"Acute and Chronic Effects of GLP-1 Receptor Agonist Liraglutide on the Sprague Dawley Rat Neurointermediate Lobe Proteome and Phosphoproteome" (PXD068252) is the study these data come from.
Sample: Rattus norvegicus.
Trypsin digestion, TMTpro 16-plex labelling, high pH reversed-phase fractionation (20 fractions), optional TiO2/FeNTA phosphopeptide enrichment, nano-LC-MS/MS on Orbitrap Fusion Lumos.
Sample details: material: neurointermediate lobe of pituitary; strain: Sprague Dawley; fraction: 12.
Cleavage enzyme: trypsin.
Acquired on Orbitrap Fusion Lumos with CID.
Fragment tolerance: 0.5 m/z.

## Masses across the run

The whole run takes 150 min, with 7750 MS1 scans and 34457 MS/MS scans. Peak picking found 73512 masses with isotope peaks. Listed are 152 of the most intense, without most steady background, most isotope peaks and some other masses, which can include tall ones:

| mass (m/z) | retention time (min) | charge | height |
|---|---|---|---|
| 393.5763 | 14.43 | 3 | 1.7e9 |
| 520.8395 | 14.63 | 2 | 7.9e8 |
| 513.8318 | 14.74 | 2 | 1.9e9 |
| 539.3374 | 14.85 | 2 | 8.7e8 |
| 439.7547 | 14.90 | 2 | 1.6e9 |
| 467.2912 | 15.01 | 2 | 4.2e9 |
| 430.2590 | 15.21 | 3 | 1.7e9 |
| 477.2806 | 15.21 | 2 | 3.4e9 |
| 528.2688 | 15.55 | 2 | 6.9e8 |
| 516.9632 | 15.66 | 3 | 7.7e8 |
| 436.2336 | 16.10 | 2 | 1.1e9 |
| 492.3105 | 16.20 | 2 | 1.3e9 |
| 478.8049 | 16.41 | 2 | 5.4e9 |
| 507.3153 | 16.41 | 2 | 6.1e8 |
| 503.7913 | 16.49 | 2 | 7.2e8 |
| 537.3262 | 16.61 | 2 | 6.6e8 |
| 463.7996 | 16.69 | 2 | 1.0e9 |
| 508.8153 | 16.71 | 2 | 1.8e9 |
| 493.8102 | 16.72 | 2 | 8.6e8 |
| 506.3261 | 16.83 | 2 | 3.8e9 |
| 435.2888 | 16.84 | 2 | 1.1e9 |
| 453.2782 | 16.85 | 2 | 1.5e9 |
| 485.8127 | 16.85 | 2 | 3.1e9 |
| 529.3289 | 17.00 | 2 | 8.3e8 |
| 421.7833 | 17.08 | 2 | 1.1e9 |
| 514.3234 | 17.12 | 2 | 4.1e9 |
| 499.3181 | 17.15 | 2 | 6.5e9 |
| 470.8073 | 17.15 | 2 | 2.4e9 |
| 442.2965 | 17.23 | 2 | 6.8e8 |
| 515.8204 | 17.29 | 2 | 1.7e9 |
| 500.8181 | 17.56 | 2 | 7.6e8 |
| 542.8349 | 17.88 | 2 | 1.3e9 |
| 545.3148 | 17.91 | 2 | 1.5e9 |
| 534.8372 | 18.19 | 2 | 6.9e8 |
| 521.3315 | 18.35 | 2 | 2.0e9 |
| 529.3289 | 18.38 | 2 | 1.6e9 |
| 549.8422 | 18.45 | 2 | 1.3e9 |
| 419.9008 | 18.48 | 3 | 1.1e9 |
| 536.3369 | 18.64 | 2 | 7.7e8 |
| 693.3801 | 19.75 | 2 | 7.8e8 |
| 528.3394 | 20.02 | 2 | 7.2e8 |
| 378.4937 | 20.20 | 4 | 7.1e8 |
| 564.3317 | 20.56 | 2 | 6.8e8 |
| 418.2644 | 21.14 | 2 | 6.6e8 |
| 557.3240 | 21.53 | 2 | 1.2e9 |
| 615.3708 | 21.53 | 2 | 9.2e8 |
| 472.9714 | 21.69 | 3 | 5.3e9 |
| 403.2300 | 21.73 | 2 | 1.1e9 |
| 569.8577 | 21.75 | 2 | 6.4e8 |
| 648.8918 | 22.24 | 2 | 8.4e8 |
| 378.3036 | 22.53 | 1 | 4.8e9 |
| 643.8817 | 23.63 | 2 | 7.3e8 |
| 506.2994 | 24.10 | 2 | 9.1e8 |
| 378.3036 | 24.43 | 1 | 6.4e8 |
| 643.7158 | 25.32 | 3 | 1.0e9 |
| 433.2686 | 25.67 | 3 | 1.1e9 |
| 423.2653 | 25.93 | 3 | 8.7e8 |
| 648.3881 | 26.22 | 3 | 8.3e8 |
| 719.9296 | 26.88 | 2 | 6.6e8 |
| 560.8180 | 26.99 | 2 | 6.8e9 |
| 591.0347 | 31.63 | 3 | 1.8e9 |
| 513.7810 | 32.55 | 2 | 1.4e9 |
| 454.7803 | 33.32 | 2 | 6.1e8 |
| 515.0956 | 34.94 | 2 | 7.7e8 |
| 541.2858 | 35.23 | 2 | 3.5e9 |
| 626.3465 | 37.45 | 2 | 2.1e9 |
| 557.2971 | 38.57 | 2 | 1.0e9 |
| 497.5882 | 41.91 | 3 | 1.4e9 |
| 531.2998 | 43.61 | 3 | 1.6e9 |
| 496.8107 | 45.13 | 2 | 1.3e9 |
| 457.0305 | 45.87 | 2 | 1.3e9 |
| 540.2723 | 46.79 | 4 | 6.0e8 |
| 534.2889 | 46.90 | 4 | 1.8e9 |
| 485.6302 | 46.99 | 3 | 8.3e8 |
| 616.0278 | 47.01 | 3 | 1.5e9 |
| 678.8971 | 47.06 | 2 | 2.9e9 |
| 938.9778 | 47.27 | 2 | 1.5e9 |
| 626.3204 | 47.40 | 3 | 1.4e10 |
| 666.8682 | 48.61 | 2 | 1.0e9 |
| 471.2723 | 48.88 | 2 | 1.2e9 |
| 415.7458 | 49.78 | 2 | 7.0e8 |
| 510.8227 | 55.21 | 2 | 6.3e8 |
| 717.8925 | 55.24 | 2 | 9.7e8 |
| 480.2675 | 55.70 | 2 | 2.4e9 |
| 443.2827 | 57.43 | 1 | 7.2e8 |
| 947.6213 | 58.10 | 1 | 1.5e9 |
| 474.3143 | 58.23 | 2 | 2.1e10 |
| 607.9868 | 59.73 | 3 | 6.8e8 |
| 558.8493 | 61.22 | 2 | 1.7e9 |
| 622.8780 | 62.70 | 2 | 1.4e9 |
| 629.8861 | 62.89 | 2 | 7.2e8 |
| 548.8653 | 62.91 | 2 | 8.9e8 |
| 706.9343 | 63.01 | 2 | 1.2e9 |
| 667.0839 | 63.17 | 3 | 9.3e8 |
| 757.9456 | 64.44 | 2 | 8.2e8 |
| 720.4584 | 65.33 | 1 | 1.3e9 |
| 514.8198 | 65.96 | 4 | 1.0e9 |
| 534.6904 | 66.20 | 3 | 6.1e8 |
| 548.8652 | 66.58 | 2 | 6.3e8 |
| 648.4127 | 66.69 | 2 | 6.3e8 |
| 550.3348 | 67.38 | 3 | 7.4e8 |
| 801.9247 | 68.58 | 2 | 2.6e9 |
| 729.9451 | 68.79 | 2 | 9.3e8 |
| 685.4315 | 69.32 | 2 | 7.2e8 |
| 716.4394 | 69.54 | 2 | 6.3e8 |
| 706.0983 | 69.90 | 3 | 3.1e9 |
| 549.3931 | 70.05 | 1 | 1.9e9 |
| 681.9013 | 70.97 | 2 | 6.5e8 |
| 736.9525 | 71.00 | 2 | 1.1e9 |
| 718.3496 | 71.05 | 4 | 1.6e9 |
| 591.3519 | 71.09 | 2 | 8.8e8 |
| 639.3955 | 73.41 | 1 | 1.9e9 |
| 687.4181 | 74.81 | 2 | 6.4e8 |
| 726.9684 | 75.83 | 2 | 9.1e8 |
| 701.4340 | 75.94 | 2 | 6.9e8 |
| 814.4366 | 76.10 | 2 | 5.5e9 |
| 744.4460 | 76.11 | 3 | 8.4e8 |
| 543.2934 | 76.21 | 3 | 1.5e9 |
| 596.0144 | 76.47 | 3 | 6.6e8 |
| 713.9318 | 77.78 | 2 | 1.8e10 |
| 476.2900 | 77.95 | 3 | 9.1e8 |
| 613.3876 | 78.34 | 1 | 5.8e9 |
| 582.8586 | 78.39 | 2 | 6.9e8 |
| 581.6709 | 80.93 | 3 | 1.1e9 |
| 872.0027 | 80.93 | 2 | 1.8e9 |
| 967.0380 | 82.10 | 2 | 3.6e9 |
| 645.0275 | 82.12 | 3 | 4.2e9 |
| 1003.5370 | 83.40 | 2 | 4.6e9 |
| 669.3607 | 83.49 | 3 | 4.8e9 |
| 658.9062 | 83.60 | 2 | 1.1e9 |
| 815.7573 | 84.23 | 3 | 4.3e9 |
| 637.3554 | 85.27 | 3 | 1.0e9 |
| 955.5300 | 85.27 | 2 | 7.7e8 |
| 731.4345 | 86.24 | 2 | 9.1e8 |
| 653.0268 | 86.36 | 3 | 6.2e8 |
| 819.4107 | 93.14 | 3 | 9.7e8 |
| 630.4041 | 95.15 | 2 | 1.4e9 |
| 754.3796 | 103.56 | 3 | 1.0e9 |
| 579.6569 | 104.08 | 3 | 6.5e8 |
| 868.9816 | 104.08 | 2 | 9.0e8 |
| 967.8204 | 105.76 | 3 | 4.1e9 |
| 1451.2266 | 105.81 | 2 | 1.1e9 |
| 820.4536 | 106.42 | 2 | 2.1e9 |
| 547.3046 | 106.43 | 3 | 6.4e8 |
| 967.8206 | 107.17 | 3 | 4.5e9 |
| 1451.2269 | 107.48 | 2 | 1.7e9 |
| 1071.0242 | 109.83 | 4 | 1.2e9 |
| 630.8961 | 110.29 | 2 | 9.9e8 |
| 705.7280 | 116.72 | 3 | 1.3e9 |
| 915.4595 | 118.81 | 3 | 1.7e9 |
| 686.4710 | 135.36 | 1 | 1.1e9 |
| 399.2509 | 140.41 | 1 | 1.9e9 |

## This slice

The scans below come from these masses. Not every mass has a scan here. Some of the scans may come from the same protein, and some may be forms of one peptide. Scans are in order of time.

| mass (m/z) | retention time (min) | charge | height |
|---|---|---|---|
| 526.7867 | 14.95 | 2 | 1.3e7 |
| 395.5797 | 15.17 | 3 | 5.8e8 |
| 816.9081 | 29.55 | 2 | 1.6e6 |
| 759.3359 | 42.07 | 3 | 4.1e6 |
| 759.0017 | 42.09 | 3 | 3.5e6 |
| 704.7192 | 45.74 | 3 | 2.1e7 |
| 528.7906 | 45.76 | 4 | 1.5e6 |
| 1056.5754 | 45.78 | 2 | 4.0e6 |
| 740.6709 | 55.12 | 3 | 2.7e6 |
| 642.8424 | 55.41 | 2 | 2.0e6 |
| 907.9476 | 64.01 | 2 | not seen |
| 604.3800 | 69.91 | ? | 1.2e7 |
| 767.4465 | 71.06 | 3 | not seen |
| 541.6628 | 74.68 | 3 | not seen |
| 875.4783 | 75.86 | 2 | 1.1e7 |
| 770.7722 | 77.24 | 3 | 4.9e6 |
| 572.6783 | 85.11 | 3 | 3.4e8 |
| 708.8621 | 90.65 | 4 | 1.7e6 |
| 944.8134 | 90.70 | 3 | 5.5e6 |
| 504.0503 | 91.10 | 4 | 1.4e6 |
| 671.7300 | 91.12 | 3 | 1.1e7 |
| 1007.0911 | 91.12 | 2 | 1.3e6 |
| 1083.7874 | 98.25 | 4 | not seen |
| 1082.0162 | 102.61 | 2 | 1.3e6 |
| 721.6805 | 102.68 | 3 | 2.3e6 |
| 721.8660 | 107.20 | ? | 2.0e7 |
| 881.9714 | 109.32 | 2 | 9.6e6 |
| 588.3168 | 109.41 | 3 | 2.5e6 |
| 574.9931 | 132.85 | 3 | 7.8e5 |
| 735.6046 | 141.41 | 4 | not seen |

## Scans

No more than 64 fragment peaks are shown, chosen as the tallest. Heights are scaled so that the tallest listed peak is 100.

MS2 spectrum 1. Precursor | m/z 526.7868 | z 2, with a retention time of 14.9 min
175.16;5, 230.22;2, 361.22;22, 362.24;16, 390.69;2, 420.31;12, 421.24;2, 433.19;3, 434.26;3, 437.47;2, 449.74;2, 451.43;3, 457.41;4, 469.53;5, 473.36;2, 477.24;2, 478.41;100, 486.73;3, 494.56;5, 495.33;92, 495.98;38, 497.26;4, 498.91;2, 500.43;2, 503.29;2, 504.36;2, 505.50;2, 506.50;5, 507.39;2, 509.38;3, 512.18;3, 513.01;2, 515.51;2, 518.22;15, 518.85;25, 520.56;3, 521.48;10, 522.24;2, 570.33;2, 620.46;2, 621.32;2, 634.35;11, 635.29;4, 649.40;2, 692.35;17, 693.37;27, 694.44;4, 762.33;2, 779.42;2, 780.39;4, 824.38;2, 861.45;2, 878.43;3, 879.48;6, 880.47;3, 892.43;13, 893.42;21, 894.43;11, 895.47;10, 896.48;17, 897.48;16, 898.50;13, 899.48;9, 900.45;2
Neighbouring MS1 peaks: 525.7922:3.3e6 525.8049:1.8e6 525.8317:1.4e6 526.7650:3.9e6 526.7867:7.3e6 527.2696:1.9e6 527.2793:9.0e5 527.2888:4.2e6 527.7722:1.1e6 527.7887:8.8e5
Peaks accounted for: 175.16 is y1+ +R; 361.22 is y3+ +SV; 433.19 is b1+ +[TMTpro]-Q; 692.35 is b4+ +SGD; 779.42 is b5+ +S; 878.43 is b6+ +V; 861.45 is b6-NH3+
Interpretation: [TMTpro]-QSGDSVR
P(correct): 90%
Protein: Myosin XVIIIa (Myo18a, A0A0G2JY08)

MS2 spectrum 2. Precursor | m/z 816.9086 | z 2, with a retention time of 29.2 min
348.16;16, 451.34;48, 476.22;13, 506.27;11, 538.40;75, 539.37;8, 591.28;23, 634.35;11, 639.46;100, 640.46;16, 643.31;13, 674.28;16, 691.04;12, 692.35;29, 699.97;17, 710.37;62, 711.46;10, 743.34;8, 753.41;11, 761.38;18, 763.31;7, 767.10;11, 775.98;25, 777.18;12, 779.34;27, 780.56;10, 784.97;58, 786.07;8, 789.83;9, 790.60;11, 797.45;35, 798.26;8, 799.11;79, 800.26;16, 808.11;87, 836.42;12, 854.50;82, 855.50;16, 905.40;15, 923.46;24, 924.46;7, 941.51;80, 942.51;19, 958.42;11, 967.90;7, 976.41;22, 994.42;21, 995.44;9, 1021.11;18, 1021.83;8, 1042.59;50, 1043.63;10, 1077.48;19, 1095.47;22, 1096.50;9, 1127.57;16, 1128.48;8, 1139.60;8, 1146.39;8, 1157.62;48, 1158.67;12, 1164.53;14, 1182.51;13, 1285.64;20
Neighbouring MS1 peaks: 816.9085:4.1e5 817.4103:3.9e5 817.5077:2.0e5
Peaks accounted for: 451.34 is y1+ +K[TMTpro]; 538.40 is y2+ +S; 639.46 is y3+ +T; 710.37 is y4+ +A; 797.45 is y5+ +S; 854.50 is y6+ +G; 941.51 is y7+ +S; 1042.59 is y8+ +T; 1157.62 is y9+ +D; 1285.64 is y10+ +Q; 643.31 is y10++; 699.97 is y11++ +L; 743.34 is y12++ +S; 348.16 is b3+ +M[Oxidation]SL; 476.22 is b4+ +Q; 591.28 is b5+ +D; 692.35 is b6+ +T; 779.34 is b7+ +S; 836.42 is b8+ +G; 923.46 is b9+ +S; 994.42 is b10+ +A; 1095.47 is b11+ +T; 1182.51 is b12+ +S; 1139.60 is y9-H2O+; 674.28 is b6-H2O+; 761.38 is b7-H2O+; 905.40 is b9-H2O+; 976.41 is b10-H2O+; 1077.48 is b11-H2O+; 1164.53 is b12-H2O+; 808.11 is prec-H2O++; 539.37 is y2+ isotope; 640.46 is y3+ isotope; 711.46 is y4+ isotope; 798.26 is y5+ isotope; 855.50 is y6+ isotope; 942.51 is y7+ isotope; 995.44 is b10+ isotope; 1043.63 is y8+ isotope; 1096.50 is b11+ isotope; 1158.67 is y9+ isotope
Interpretation: M[Oxidation]SLQDTSGSATSK[TMTpro]
P(correct): 99%
Protein: Microtubule-associated protein 2 (Map2, P15146)

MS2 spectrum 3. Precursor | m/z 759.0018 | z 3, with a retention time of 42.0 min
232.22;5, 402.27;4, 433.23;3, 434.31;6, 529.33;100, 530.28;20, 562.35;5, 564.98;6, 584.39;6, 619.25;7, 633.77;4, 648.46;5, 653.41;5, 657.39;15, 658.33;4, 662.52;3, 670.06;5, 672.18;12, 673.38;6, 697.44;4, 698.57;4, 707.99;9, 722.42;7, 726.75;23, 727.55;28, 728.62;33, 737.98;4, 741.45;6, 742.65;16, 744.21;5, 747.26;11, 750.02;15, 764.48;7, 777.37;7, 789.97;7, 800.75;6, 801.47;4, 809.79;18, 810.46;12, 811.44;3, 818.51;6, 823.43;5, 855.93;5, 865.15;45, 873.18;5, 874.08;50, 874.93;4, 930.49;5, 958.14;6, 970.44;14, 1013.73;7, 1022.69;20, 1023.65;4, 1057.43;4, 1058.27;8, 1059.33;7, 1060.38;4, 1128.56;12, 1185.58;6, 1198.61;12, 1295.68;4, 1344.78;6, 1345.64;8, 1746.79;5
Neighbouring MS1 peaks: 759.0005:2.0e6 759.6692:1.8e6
Peaks accounted for: 232.22 is y2+ +GR; 529.33 is y5+ +PAE; 657.39 is y6+ +Q; 930.49 is y8+ +C[Carbamidomethyl]L; 653.41 is y12++; 726.75 is y13++ +M[Oxidation]; 777.37 is y14++ +T; 434.31 is b1+ +[TMTpro]-E; 562.35 is b2+ +Q; 722.42 is b3+ +C[Carbamidomethyl]; 823.43 is b4+ +T; 970.44 is b5+ +M[Oxidation]; 1128.56 is b7+ +GT; 1185.58 is b8+ +G; 1345.64 is b9+ +C[Carbamidomethyl]; 809.79 is b11++ +C[Carbamidomethyl]L; 1746.79 is b12+ +Q; 874.08 is b12++; 958.14 is b14++ +PA; 1022.69 is b15++ +E; 584.39 is b8-H2O++; 865.15 is b12-H2O++; 530.28 is y5+ isotope; 658.33 is y6+ isotope
Interpretation: [TMTpro]-EQC[Carbamidomethyl]TM[Oxidation]GTGC[Carbamidomethyl]C[Carbamidomethyl]LQPAEGR
P(correct): 99%
Protein: Tenascin (Tnc, A0A8I6AIS3)

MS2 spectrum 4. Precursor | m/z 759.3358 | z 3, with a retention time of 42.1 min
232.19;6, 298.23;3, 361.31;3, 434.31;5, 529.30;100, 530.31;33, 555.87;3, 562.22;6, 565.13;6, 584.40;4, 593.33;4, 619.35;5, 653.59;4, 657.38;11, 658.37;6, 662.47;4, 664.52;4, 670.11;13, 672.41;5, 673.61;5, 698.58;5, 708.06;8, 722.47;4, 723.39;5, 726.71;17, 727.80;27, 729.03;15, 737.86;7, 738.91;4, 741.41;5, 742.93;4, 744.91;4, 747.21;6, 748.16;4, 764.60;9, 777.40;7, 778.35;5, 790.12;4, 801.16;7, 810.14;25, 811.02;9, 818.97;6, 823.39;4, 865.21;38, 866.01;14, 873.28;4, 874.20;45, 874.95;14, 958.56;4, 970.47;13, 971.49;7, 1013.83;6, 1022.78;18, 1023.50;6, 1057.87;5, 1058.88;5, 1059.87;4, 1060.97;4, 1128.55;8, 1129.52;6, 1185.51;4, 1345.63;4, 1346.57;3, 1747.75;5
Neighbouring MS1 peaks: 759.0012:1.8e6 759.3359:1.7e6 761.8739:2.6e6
Peaks accounted for: 232.19 is y2+ +GR; 361.31 is y3+ +E; 529.30 is y5+ +PA; 657.38 is y6+ +Q; 653.59 is y12++; 726.71 is y13++ +M[Oxidation]; 777.40 is y14++ +T; 434.31 is b1+ +[TMTpro]-E; 562.22 is b2+ +Q; 722.47 is b3+ +C[Carbamidomethyl]; 823.39 is b4+ +T; 970.47 is b5+ +M[Oxidation]; 1128.55 is b7+ +GT; 1185.51 is b8+ +G; 593.33 is b8++; 1345.63 is b9+ +C[Carbamidomethyl]; 810.14 is b11++ +C[Carbamidomethyl]L; 874.20 is b12++ +Q; 1022.78 is b15++ +PAE; 584.40 is b8-H2O++; 664.52 is b9-H2O++; 865.21 is b12-H2O++; 530.31 is y5+ isotope; 658.37 is y6+ isotope; 971.49 is b5+ isotope; 1346.57 is b9+ isotope
Interpretation: [TMTpro]-EQC[Carbamidomethyl]TM[Oxidation]GTGC[Carbamidomethyl]C[Carbamidomethyl]LQPAEGR picked at isotope +1
P(correct): 98%
Protein: Tenascin (Tnc, A0A8I6AIS3)

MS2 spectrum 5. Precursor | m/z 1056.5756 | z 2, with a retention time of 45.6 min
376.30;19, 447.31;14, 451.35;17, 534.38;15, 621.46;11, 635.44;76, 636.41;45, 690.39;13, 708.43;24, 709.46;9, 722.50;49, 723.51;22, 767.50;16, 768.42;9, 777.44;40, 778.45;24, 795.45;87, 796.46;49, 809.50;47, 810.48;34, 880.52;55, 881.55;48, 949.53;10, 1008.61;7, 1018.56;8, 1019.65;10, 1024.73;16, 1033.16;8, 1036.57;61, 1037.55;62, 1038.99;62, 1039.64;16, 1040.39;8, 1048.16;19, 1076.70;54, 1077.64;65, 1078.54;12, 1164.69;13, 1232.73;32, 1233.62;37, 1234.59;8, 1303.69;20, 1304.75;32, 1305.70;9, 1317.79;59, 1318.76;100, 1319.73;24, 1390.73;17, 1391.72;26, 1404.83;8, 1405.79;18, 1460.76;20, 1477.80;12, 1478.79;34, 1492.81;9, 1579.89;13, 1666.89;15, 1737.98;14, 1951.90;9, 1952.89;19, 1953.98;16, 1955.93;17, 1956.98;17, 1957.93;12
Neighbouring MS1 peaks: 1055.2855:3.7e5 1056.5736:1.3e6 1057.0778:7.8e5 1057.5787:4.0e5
Peaks accounted for: 451.35 is y1+ +K[TMTpro]; 635.44 is y3+ +PS; 722.50 is y4+ +S; 809.50 is y5+ +S; 880.52 is y6+ +A; 1076.70 is y8+ +PV; 1317.79 is y11+ +PGS; 1404.83 is y12+ +S; 376.30 is b1+ +[TMTpro]-A; 447.31 is b2+ +A; 534.38 is b3+ +S; 621.46 is b4+ +S; 708.43 is b5+ +S; 795.45 is b6+ +S; 949.53 is b8+ +PG; 1036.57 is b9+ +S; 1232.73 is b11+ +PV; 1303.69 is b12+ +A; 1390.73 is b13+ +S; 1477.80 is b14+ +S; 690.39 is b5-H2O+; 777.44 is b6-H2O+; 1018.56 is b9-H2O+; 767.50 is a6+; 1008.61 is a9+; 709.46 is b5+ isotope; 723.51 is y4+ isotope; 778.45 is b6-H2O+ isotope; 796.46 is b6+ isotope
Interpretation: [TMTpro]-AASSSSPGSPVASSPSK[TMTpro]
P(correct): 99%
Protein: Golgi brefeldin A resistant guanine nucleotide exchange factor 1 (Gbf1, F1M8X9)

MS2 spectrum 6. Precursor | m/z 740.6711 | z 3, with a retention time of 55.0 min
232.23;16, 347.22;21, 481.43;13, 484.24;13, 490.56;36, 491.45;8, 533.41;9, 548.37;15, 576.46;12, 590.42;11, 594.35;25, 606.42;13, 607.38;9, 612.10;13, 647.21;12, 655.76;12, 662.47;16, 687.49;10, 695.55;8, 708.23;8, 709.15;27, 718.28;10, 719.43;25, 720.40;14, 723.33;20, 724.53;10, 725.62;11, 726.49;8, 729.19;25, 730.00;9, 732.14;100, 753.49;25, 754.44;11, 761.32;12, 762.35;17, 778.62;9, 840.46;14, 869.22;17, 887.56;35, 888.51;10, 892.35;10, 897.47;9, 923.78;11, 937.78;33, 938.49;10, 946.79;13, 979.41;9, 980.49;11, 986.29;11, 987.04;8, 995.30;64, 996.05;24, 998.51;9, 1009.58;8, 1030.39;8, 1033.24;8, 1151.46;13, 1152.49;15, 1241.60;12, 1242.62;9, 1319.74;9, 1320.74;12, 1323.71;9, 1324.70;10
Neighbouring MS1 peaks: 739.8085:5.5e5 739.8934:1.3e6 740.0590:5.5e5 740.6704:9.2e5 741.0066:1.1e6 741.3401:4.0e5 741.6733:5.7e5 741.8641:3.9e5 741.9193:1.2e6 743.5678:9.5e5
Peaks accounted for: 232.23 is y2+ +GR; 347.22 is y3+ +N[Deamidated]; 484.24 is y4+ +H; 647.21 is y5+ +Y; 761.32 is y6+ +N; 892.35 is y7+ +M; 979.41 is y8+ +S; 1151.46 is y10+ +GD; 576.46 is y10++; 1323.71 is y12+ +TA; 662.47 is y12++; 533.41 is b2+ +[TMTpro]-VE; 590.42 is b3+ +G; 753.49 is b4+ +Y; 840.46 is b5+ +S; 897.47 is b6+ +G; 998.51 is b7+ +T; 1241.60 is b10+ +AGD; 869.22 is b14++; 937.78 is b15++ +H; 995.30 is b16++ +N[Deamidated]; 980.49 is b7-H2O+; 778.62 is b13-H2O++; 754.44 is b4+ isotope; 1242.62 is b10+ isotope
Interpretation: [TMTpro]-VEGYSGTAGDSMNYHN[Deamidated]GR
P(correct): 99%
Protein: Tenascin (Tnc, A0A8I6AIS3)

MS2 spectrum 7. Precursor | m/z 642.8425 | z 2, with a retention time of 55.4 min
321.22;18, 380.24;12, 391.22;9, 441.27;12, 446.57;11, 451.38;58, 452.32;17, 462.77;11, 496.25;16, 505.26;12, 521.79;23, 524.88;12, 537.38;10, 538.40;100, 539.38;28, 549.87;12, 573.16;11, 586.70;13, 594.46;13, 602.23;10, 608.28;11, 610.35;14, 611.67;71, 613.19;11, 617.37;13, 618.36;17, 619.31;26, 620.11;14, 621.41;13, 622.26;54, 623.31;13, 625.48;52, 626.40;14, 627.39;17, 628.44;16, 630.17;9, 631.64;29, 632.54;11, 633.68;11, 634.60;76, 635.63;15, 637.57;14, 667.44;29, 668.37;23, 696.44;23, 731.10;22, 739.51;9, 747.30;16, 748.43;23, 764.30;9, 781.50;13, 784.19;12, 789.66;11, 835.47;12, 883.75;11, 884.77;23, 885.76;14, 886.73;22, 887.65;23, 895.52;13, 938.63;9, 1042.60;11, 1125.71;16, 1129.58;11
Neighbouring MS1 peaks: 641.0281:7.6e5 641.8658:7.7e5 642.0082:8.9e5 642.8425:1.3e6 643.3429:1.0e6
Peaks accounted for: nothing assigned
Interpretation: unknown

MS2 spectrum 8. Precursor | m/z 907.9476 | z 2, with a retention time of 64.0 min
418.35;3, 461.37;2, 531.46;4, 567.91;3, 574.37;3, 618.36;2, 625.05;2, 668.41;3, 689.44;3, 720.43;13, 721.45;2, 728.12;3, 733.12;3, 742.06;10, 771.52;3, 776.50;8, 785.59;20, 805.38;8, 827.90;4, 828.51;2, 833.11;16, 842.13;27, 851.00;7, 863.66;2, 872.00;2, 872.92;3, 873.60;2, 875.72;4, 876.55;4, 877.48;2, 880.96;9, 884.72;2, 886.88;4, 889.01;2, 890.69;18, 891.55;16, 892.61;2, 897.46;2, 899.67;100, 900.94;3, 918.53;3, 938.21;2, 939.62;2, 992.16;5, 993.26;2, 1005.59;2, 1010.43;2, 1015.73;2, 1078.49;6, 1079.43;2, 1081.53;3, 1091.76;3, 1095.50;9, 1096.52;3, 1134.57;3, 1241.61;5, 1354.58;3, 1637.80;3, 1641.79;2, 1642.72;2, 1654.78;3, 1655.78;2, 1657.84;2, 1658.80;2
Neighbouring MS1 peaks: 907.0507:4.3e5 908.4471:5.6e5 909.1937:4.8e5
Peaks accounted for: 1095.50 is y9+; 1354.58 is y12+ +SGD; 461.37 is b2+ +[TMTpro]-GV; 720.43 is b5+ +SGD; 1005.59 is b7+ +RE; 1134.57 is b8+ +E; 742.06 is b11++ +NSF; 785.59 is b12++ +S; 842.13 is b13++ +L; 1078.49 is y9-NH3+; 776.50 is b12-H2O++; 833.11 is b13-H2O++; 721.45 is b5+ isotope; 1079.43 is y9-NH3+ isotope; 1096.52 is y9+ isotope
Interpretation: [TMTpro]-GVSGDREENSFSLN
P(correct): 99%
Protein: Microtubule-associated protein 2 (Map2, P15146)

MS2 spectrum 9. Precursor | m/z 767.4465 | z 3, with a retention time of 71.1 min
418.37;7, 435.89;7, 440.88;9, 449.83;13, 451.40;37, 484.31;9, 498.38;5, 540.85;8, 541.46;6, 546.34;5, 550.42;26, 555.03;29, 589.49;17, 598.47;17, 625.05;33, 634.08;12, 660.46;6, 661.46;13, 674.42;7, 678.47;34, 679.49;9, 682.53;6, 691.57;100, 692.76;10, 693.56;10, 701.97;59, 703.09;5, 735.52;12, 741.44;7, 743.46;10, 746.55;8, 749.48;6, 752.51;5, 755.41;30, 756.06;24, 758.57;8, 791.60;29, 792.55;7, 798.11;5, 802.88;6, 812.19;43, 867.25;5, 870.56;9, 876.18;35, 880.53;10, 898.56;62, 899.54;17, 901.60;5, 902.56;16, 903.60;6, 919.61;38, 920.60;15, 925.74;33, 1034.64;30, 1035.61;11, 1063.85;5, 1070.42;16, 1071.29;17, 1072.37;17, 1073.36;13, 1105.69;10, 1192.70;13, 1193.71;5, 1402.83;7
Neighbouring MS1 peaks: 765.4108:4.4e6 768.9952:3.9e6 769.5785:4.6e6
Peaks accounted for: 451.40 is y1+ +K[TMTpro]; 550.42 is y2+ +V; 678.47 is y3+ +Q; 791.60 is y4+ +I; 919.61 is y5+ +Q; 1034.64 is y6+ +N[Deamidated]; 1105.69 is y7+ +A; 1192.70 is y8+ +S; 1402.83 is y10+ +PL; 701.97 is y10++; 418.37 is b1+ +[TMTpro]-L; 546.34 is b2+ +Q; 674.42 is b3+ +Q; 898.56 is b5+ +SH; 449.83 is b5++; 498.38 is b6++ +P; 555.03 is b7++ +L; 598.47 is b8++ +S; 634.08 is b9++ +A; 691.57 is b10++ +N[Deamidated]; 755.41 is b11++ +Q; 812.19 is b12++ +I; 876.18 is b13++ +Q; 925.74 is b14++ +V; 660.46 is y3-H2O+; 661.46 is y3-NH3+; 901.60 is y5-H2O+; 902.56 is y5-NH3+; 743.46 is b4-H2O+; 880.53 is b5-H2O+; 589.49 is b8-H2O++; 625.05 is b9-H2O++; 682.53 is b10-H2O++; 746.55 is b11-H2O++; 870.56 is a5+; 679.49 is y3+ isotope; 792.55 is y4+ isotope; 899.54 is b5+ isotope; 903.60 is y5-NH3+ isotope; 920.60 is y5+ isotope; 1035.61 is y6+ isotope; 1193.71 is y8+ isotope
Interpretation: [TMTpro]-LQQSHPLSAN[Deamidated]QIQVK[TMTpro]
P(correct): 98%
Protein: Spectrin alpha chain, non-erythrocytic 1 (Sptan1, P16086)

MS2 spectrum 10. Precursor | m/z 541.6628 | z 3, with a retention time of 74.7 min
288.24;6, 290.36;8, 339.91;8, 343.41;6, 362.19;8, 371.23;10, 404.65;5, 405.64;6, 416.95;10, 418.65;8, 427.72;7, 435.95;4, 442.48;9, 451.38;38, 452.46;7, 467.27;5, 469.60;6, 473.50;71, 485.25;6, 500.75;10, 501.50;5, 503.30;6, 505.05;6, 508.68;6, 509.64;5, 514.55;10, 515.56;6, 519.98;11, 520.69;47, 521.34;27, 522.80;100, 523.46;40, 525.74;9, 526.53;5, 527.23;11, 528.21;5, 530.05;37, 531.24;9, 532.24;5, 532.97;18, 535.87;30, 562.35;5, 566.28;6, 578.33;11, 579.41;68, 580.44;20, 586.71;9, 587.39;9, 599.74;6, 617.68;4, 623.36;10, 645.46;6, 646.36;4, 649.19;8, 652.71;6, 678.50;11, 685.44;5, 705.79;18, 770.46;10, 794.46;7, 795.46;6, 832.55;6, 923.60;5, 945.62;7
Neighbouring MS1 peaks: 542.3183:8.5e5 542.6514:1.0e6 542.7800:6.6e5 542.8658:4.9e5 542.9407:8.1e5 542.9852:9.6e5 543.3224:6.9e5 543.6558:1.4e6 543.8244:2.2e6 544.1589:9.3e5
Peaks accounted for: 451.38 is y1+ +K[TMTpro]; 579.41 is y2+ +Q; 678.50 is y3+ +V; 832.55 is b5+; 416.95 is b5++; 945.62 is b6+ +L; 473.50 is b6++; 522.80 is b7++ +V; 586.71 is b8++ +Q; 535.87 is prec-H2O+++; 452.46 is y1+ isotope; 580.44 is y2+ isotope
Interpretation: [TMTpro]-LDGQNLVQK[TMTpro]
P(correct): 75%
Competing matches: other - 25%
Protein: Alkaline phosphatase (Alpg, F1M8U7), if the peptide is right

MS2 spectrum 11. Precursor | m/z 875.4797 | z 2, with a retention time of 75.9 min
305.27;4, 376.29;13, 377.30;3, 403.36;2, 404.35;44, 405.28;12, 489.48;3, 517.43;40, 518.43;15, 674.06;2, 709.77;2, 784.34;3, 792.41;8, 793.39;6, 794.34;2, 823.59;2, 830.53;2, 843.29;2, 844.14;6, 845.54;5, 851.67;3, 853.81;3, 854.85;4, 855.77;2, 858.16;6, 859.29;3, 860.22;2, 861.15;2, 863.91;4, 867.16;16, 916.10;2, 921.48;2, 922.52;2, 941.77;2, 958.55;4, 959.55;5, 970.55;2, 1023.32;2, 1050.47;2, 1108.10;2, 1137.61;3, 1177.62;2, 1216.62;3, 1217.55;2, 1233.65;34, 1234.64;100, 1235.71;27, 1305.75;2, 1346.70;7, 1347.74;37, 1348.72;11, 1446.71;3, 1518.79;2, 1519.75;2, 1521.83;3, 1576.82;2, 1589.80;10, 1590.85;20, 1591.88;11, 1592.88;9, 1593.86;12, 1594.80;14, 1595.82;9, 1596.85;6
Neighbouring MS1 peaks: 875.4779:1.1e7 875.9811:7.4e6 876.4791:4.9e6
Peaks accounted for: 792.41 is y7+; 921.48 is y8+ +E; 1233.65 is y11+ +PSQ; 1346.70 is y12+ +I; 674.06 is y12++; 404.35 is b1+ +[TMTpro]-V; 517.43 is b2+ +I; 958.55 is b6+; 1216.62 is y11-NH3+; 376.29 is a1+; 489.48 is a2+; 405.28 is b1+ isotope; 518.43 is b2+ isotope; 1217.55 is y11-NH3+ isotope
Interpretation: [TMTpro]-VIPSQESMQLASR
P(correct): 90%
Protein: Esterase OVCA2 (Ovca2, A6HGP6)

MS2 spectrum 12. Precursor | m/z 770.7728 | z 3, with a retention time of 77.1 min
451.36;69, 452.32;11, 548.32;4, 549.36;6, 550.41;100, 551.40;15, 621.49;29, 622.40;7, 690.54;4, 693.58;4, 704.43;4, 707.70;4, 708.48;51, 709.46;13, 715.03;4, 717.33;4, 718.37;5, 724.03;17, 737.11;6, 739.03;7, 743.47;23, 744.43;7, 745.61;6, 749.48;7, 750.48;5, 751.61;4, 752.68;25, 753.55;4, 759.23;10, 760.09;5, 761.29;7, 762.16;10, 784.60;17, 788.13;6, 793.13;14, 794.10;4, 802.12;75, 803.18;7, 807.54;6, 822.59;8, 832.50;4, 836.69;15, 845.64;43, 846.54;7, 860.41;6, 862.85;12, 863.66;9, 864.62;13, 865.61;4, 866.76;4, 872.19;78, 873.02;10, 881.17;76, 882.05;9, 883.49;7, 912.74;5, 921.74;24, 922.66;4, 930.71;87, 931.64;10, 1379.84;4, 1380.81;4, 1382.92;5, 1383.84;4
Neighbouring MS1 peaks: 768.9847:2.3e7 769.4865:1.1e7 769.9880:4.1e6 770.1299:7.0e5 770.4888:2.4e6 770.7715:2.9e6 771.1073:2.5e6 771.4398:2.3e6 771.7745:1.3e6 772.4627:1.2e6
Peaks accounted for: 451.36 is y1+ +K[TMTpro]; 550.41 is y2+ +V; 621.49 is y3+ +A; 708.48 is y4+ +S; 807.54 is y5+ +V; 864.62 is y6+ +G; 784.60 is y13++; 862.85 is y14++ +R; 743.47 is b7+; 724.03 is b14++; 752.68 is b15++ +G; 802.12 is b16++ +V; 845.64 is b17++ +S; 881.17 is b18++ +A; 930.71 is b19++ +V; 690.54 is y4-H2O+; 822.59 is b8-H2O+; 793.13 is b16-H2O++; 836.69 is b17-H2O++; 872.19 is b18-H2O++; 921.74 is b19-H2O++; 452.32 is y1+ isotope; 551.40 is y2+ isotope; 622.40 is y3+ isotope; 709.46 is y4+ isotope; 744.43 is b7+ isotope; 865.61 is y6+ isotope
Interpretation: TTLTGLRPGTEYGVGVSAVK[TMTpro]
P(correct): 90%
Protein: Tenascin (Tnc, A0A8I6AIS3)

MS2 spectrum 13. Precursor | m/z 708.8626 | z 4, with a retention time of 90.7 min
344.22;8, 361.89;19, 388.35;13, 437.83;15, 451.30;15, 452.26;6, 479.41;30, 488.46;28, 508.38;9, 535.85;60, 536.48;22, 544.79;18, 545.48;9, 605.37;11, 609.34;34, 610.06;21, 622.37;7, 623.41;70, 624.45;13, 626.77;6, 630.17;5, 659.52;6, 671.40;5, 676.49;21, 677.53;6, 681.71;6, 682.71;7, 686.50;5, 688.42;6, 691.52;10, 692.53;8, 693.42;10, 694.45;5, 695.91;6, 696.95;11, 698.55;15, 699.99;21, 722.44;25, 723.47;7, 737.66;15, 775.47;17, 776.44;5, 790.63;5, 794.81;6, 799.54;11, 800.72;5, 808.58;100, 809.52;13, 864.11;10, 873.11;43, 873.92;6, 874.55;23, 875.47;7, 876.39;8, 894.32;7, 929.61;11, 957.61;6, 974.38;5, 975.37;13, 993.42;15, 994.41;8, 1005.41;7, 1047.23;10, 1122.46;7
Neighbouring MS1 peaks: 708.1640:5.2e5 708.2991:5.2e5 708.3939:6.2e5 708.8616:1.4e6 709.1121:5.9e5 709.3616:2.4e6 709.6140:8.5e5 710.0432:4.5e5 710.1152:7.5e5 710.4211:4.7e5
Peaks accounted for: 451.30 is y1+ +K[TMTpro]; 508.38 is y2+ +G; 623.41 is y3+ +N[Deamidated]; 722.44 is y4+ +V; 361.89 is y4++; 808.58 is y12++; 873.11 is y13++ +E; 929.61 is y14++ +L; 605.37 is b4+; 676.49 is b5+ +A; 775.47 is b6+ +V; 388.35 is b6++; 874.55 is b7+ +V; 488.46 is b8++ +T; 609.34 is b10++ +LE; 799.54 is y12-H2O++; 864.11 is y13-H2O++; 957.61 is b8-H2O+; 1047.23 is b18-H2O++; 452.26 is y1+ isotope; 624.45 is y3+ isotope; 677.53 is b5+ isotope; 723.47 is y4+ isotope; 776.44 is b6+ isotope; 875.47 is b7+ isotope
Interpretation: [TMTpro]-GGGEAVVTLEPC[Carbamidomethyl]EGADTYVN[Deamidated]GK[TMTpro]
P(correct): 98%
Protein: Kinesin-like protein KIF1A (Kif1a, F1M4A4)

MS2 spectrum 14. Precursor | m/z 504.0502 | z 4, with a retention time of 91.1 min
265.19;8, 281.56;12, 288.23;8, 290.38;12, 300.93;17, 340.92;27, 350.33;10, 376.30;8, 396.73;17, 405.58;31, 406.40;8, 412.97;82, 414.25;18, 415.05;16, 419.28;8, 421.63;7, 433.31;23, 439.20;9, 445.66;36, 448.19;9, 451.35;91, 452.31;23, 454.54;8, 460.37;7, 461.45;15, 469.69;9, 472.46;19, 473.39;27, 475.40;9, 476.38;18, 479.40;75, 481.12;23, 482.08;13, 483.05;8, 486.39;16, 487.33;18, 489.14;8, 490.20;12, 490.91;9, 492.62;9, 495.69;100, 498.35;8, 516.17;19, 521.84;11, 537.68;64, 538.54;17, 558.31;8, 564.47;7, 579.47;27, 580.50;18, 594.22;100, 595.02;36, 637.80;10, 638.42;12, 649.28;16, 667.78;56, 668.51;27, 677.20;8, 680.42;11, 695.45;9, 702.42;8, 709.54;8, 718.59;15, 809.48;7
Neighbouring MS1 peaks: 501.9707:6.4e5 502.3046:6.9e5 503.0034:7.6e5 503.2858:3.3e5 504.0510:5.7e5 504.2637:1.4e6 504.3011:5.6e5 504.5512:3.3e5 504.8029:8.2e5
Peaks accounted for: 451.35 is y1+ +K[TMTpro]; 579.47 is y2+ +Q; 680.42 is y3+ +T; 265.19 is b2++ +[TMTpro]-SH; 300.93 is b3++ +A; 350.33 is b4++ +V; 537.68 is b7++ +FNI; 594.22 is b8++ +I; 667.78 is b9++ +F; 809.48 is y4-H2O+; 452.31 is y1+ isotope
Interpretation: [TMTpro]-SHAVFNIIFTQK[TMTpro]
P(correct): 99%
Protein: Kinesin-like protein KIF1A (Kif1a, F1M4A4)

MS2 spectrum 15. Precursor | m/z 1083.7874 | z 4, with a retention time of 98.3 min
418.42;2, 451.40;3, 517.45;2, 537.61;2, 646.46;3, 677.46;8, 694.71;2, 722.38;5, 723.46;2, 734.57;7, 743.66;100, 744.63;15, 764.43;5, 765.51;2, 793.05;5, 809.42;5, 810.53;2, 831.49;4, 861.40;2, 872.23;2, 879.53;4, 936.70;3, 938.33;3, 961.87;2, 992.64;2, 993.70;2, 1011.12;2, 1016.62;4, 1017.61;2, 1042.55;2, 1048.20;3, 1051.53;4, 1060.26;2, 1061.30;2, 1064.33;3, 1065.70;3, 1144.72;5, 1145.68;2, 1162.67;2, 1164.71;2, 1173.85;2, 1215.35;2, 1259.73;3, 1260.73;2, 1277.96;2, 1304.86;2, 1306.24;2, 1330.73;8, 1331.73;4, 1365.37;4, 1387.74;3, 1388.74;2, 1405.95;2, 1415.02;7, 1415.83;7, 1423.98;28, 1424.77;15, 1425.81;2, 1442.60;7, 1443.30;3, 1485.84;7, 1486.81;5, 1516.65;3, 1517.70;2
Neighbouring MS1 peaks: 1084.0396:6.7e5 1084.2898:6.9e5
Peaks accounted for: 451.40 is y1+ +K[TMTpro]; 677.46 is y3+ +PE; 764.43 is y4+ +S; 879.53 is y5+ +D; 992.64 is y6+ +L; 1162.67 is y8+ +GL; 1485.84 is y11+ +PPE; 743.66 is y11++; 793.05 is y12++ +V; 1173.85 is y19++; 418.42 is b1+ +[TMTpro]-I; 517.45 is b2+ +V; 646.46 is b3+ +E; 831.49 is b5+ +GQ; 1016.62 is b7+ +GQ; 1259.73 is b10+ +GAD; 1330.73 is b11+ +A; 1387.74 is b12+ +G; 1423.98 is b26++ or y24++; 765.51 is y4+ isotope; 993.70 is y6+ isotope; 1017.61 is b7+ isotope; 1260.73 is b10+ isotope; 1331.73 is b11+ isotope; 1486.81 is y11+ isotope
Interpretation: [TMTpro]-IVEGQGQGADAGPSADEVNNNTC[Carbamidomethyl]SAVPPEGLLDSPEK[TMTpro] picked at isotope +1
P(correct): 75%
Competing matches: [TMTpro]-IVEGQGQGADAGPSADEVNNN[Deamidated]TC[Carbamidomethyl]SAVPPEGLLDSPEK[TMTpro] - 5%; other - 20%
Either deamidation, or the instrument picked a heavier isotope.
Protein: Kinesin-like protein KIF1A (Kif1a, F1M4A4), if the peptide is right

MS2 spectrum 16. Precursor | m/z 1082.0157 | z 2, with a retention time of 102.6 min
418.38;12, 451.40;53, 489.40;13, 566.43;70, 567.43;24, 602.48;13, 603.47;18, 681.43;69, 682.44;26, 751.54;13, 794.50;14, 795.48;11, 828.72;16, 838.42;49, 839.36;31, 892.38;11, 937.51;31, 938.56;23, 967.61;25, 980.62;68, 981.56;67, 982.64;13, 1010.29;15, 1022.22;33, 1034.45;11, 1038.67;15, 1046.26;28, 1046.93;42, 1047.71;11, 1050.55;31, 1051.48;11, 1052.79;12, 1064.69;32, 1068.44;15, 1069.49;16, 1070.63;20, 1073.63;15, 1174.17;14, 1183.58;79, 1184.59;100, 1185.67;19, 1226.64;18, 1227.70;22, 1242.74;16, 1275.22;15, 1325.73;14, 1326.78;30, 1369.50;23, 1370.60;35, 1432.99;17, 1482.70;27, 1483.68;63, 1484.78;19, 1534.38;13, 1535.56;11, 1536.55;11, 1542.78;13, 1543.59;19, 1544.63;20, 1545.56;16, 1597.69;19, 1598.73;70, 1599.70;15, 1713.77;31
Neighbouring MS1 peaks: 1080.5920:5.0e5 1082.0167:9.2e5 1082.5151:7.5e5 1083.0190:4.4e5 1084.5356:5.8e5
Peaks accounted for: 451.40 is y1+ +K[TMTpro]; 566.43 is y2+ +D; 681.43 is y3+ +N[Deamidated]; 794.50 is y4+ +I; 980.62 is y5+ +W; 1226.64 is y7+ +MD; 1325.73 is y8+ +V; 838.42 is b4+; 937.51 is b5+ +V; 1068.44 is b6+ +M; 1183.58 is b7+ +D; 1369.50 is b8+ +W; 1482.70 is b9+ +I; 1597.69 is b10+ +N[Deamidated]; 1050.55 is b6-H2O+; 567.43 is y2+ isotope; 682.44 is y3+ isotope; 839.36 is b4+ isotope; 938.56 is b5+ isotope; 1051.48 is b6-H2O+ isotope
Interpretation: [TMTpro]-EC[Carbamidomethyl]EDVMDWIN[Deamidated]DK[TMTpro]
P(correct): 99%
Protein: Spectrin alpha chain, non-erythrocytic 1 (Sptan1, P16086)

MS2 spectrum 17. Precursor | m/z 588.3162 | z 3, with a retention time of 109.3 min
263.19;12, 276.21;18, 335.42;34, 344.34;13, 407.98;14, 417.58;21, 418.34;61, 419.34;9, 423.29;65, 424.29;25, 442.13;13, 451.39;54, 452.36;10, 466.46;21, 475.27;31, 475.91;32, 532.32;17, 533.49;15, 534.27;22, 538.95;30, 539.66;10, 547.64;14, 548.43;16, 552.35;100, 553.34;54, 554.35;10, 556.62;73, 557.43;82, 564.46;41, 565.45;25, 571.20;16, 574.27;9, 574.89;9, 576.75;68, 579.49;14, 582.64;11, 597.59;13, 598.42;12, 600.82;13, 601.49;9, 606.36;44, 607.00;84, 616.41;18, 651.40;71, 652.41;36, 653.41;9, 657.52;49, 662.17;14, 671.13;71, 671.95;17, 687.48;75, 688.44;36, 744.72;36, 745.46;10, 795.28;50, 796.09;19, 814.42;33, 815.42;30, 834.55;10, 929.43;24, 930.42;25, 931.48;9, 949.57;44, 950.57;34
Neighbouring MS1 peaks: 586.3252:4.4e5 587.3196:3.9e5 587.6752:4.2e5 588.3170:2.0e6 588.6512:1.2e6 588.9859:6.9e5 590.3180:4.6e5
Peaks accounted for: 276.21 is y2+ +TR; 423.29 is y3+ +F; 552.35 is y4+ +E; 651.40 is y5+ +V; 814.42 is y6+ +Y; 407.98 is y6++; 929.43 is y7+ +D; 538.95 is y8++ +F; 574.27 is y9++ +A; 418.34 is b1+ +[TMTpro]-L; 616.41 is b3+ +PT; 687.48 is b4+ +A; 834.55 is b5+ +F; 949.57 is b6+ +D; 475.27 is b6++; 606.36 is b8++ +YV; 671.13 is b9++ +E; 744.72 is b10++ +F; 795.28 is b11++ +T; 534.27 is y4-H2O+; 466.46 is b6-H2O++; 597.59 is b8-H2O++; 582.64 is prec-H2O+++; 419.34 is b1+ isotope; 424.29 is y3+ isotope; 652.41 is y5+ isotope; 688.44 is b4+ isotope; 950.57 is b6+ isotope
Interpretation: [TMTpro]-LPTAFDYVEFTR
P(correct): 99%
Protein: Spectrin alpha chain, non-erythrocytic 1 (Sptan1, P16086)

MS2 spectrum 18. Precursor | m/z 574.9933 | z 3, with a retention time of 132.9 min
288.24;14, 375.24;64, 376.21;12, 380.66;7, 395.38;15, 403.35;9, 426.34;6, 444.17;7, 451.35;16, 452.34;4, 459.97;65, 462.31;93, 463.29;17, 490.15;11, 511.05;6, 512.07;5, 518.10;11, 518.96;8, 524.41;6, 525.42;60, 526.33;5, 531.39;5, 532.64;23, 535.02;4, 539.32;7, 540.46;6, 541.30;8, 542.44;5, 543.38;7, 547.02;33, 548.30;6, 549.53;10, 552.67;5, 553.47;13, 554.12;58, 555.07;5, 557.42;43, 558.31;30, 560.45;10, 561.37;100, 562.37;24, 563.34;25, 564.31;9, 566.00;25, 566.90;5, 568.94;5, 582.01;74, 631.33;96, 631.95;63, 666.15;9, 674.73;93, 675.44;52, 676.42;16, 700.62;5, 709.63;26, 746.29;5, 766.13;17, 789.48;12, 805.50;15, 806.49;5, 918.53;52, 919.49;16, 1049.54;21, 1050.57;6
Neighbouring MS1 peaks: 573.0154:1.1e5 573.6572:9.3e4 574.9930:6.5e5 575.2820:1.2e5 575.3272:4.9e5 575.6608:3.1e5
Peaks accounted for: 288.24 is y2+ +LR; 375.24 is y3+ +S; 462.31 is y4+ +S; 561.37 is y5+ +V; 805.50 is y7+ +ML; 403.35 is y7++; 524.41 is y9++ +LE; 789.48 is b4+; 918.53 is b5+ +E; 459.97 is b5++; 1049.54 is b6+ +M; 525.42 is b6++; 582.01 is b7++ +L; 631.33 is b8++ +V; 674.73 is b9++ +S; 543.38 is y5-H2O+; 709.63 is b10-H2O++; 766.13 is b11-H2O++; 376.21 is y3+ isotope; 463.29 is y4+ isotope; 562.37 is y5+ isotope; 806.49 is y7+ isotope; 919.49 is b5+ isotope; 1050.57 is b6+ isotope
Interpretation: [TMTpro]-LEELEMLVSSLR
P(correct): 99%
Protein: Tenascin (Tnc, A0A8I6AIS3)

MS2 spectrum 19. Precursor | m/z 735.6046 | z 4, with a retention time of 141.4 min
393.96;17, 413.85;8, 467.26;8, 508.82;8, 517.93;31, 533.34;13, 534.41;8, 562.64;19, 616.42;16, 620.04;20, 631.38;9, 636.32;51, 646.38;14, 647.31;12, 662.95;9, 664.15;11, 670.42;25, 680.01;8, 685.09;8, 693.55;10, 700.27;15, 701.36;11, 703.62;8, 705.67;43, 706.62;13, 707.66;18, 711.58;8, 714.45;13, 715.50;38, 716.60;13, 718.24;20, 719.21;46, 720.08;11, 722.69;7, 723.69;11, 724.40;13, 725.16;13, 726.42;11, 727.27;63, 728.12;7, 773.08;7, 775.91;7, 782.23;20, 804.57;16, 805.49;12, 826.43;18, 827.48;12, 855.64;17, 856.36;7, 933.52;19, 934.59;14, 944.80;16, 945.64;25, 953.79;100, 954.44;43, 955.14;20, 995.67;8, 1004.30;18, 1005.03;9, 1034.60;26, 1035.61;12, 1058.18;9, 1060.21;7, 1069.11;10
Peaks accounted for: nothing assigned
Interpretation: unknown

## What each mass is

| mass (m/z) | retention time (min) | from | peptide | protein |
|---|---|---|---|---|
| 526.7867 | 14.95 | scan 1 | [TMTpro]-QSGDSVR | Myo18a |
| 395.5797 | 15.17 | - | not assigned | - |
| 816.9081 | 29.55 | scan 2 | M[Oxidation]SLQDTSGSATSK[TMTpro] | Map2 |
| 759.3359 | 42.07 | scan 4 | [TMTpro]-EQC[Carbamidomethyl]TM[Oxidation]GTGC[Carbamidomethyl]C[Carbamidomethyl]LQPAEGR picked at isotope +1 | Tnc |
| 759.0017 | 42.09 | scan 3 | [TMTpro]-EQC[Carbamidomethyl]TM[Oxidation]GTGC[Carbamidomethyl]C[Carbamidomethyl]LQPAEGR | Tnc |
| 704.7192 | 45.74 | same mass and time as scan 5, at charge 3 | [TMTpro]-AASSSSPGSPVASSPSK[TMTpro] | Gbf1 |
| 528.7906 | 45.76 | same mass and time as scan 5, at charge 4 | [TMTpro]-AASSSSPGSPVASSPSK[TMTpro] | Gbf1 |
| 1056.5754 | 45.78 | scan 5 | [TMTpro]-AASSSSPGSPVASSPSK[TMTpro] | Gbf1 |
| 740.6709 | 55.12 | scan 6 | [TMTpro]-VEGYSGTAGDSMNYHN[Deamidated]GR | Tnc |
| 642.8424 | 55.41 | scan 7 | not assigned | - |
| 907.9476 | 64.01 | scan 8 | [TMTpro]-GVSGDREENSFSLN | Map2 |
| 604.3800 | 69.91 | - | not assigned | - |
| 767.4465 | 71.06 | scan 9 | [TMTpro]-LQQSHPLSAN[Deamidated]QIQVK[TMTpro] | Sptan1 |
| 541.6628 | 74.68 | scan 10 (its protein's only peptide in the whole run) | [TMTpro]-LDGQNLVQK[TMTpro] (uncertain) | Alpg, if the peptide is right (rests on one peptide) |
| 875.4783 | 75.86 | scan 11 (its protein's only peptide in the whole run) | [TMTpro]-VIPSQESMQLASR | Ovca2 (rests on one peptide) |
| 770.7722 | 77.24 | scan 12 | TTLTGLRPGTEYGVGVSAVK[TMTpro] | Tnc |
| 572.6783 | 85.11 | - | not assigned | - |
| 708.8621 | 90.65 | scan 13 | [TMTpro]-GGGEAVVTLEPC[Carbamidomethyl]EGADTYVN[Deamidated]GK[TMTpro] | Kif1a |
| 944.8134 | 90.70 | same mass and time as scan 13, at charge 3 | [TMTpro]-GGGEAVVTLEPC[Carbamidomethyl]EGADTYVN[Deamidated]GK[TMTpro] | Kif1a |
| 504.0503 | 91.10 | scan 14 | [TMTpro]-SHAVFNIIFTQK[TMTpro] | Kif1a |
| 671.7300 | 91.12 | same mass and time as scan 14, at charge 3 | [TMTpro]-SHAVFNIIFTQK[TMTpro] | Kif1a |
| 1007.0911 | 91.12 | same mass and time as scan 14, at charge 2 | [TMTpro]-SHAVFNIIFTQK[TMTpro] | Kif1a |
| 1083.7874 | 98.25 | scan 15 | [TMTpro]-IVEGQGQGADAGPSADEVNNNTC[Carbamidomethyl]SAVPPEGLLDSPEK[TMTpro] picked at isotope +1 (uncertain) | Kif1a, if the peptide is right |
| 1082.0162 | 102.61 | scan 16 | [TMTpro]-EC[Carbamidomethyl]EDVMDWIN[Deamidated]DK[TMTpro] | Sptan1 |
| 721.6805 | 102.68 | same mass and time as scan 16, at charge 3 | [TMTpro]-EC[Carbamidomethyl]EDVMDWIN[Deamidated]DK[TMTpro] | Sptan1 |
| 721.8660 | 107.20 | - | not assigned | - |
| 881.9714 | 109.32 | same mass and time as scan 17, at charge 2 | [TMTpro]-LPTAFDYVEFTR | Sptan1 |
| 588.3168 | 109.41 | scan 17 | [TMTpro]-LPTAFDYVEFTR | Sptan1 |
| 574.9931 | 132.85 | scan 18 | [TMTpro]-LEELEMLVSSLR | Tnc |
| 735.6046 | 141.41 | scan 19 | not assigned | - |

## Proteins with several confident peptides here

- Scans 2 and 8: 2 peptides of Microtubule-associated protein 2 (Map2, P15146). These scans cover residues 352-364 and 1560-1573 of its 1861 residues.
- Scans 3, 4, 6, 12 and 18: 4 peptides of Tenascin (Tnc, A0A8I6AIS3). These scans cover residues 126-154, 950-969 and 1466-1483 of its 1564 residues.
- Scans 9, 16 and 17: 3 peptides of Spectrin alpha chain, non-erythrocytic 1 (Sptan1, P16086). These scans cover residues 157-168, 321-335 and 2456-2467 of its 2472 residues.
- Scans 13 and 14: 2 peptides of Kinesin-like protein KIF1A (Kif1a, F1M4A4). These scans cover residues 217-228 and 558-579 of its 1707 residues. Scan 15 may belong here too.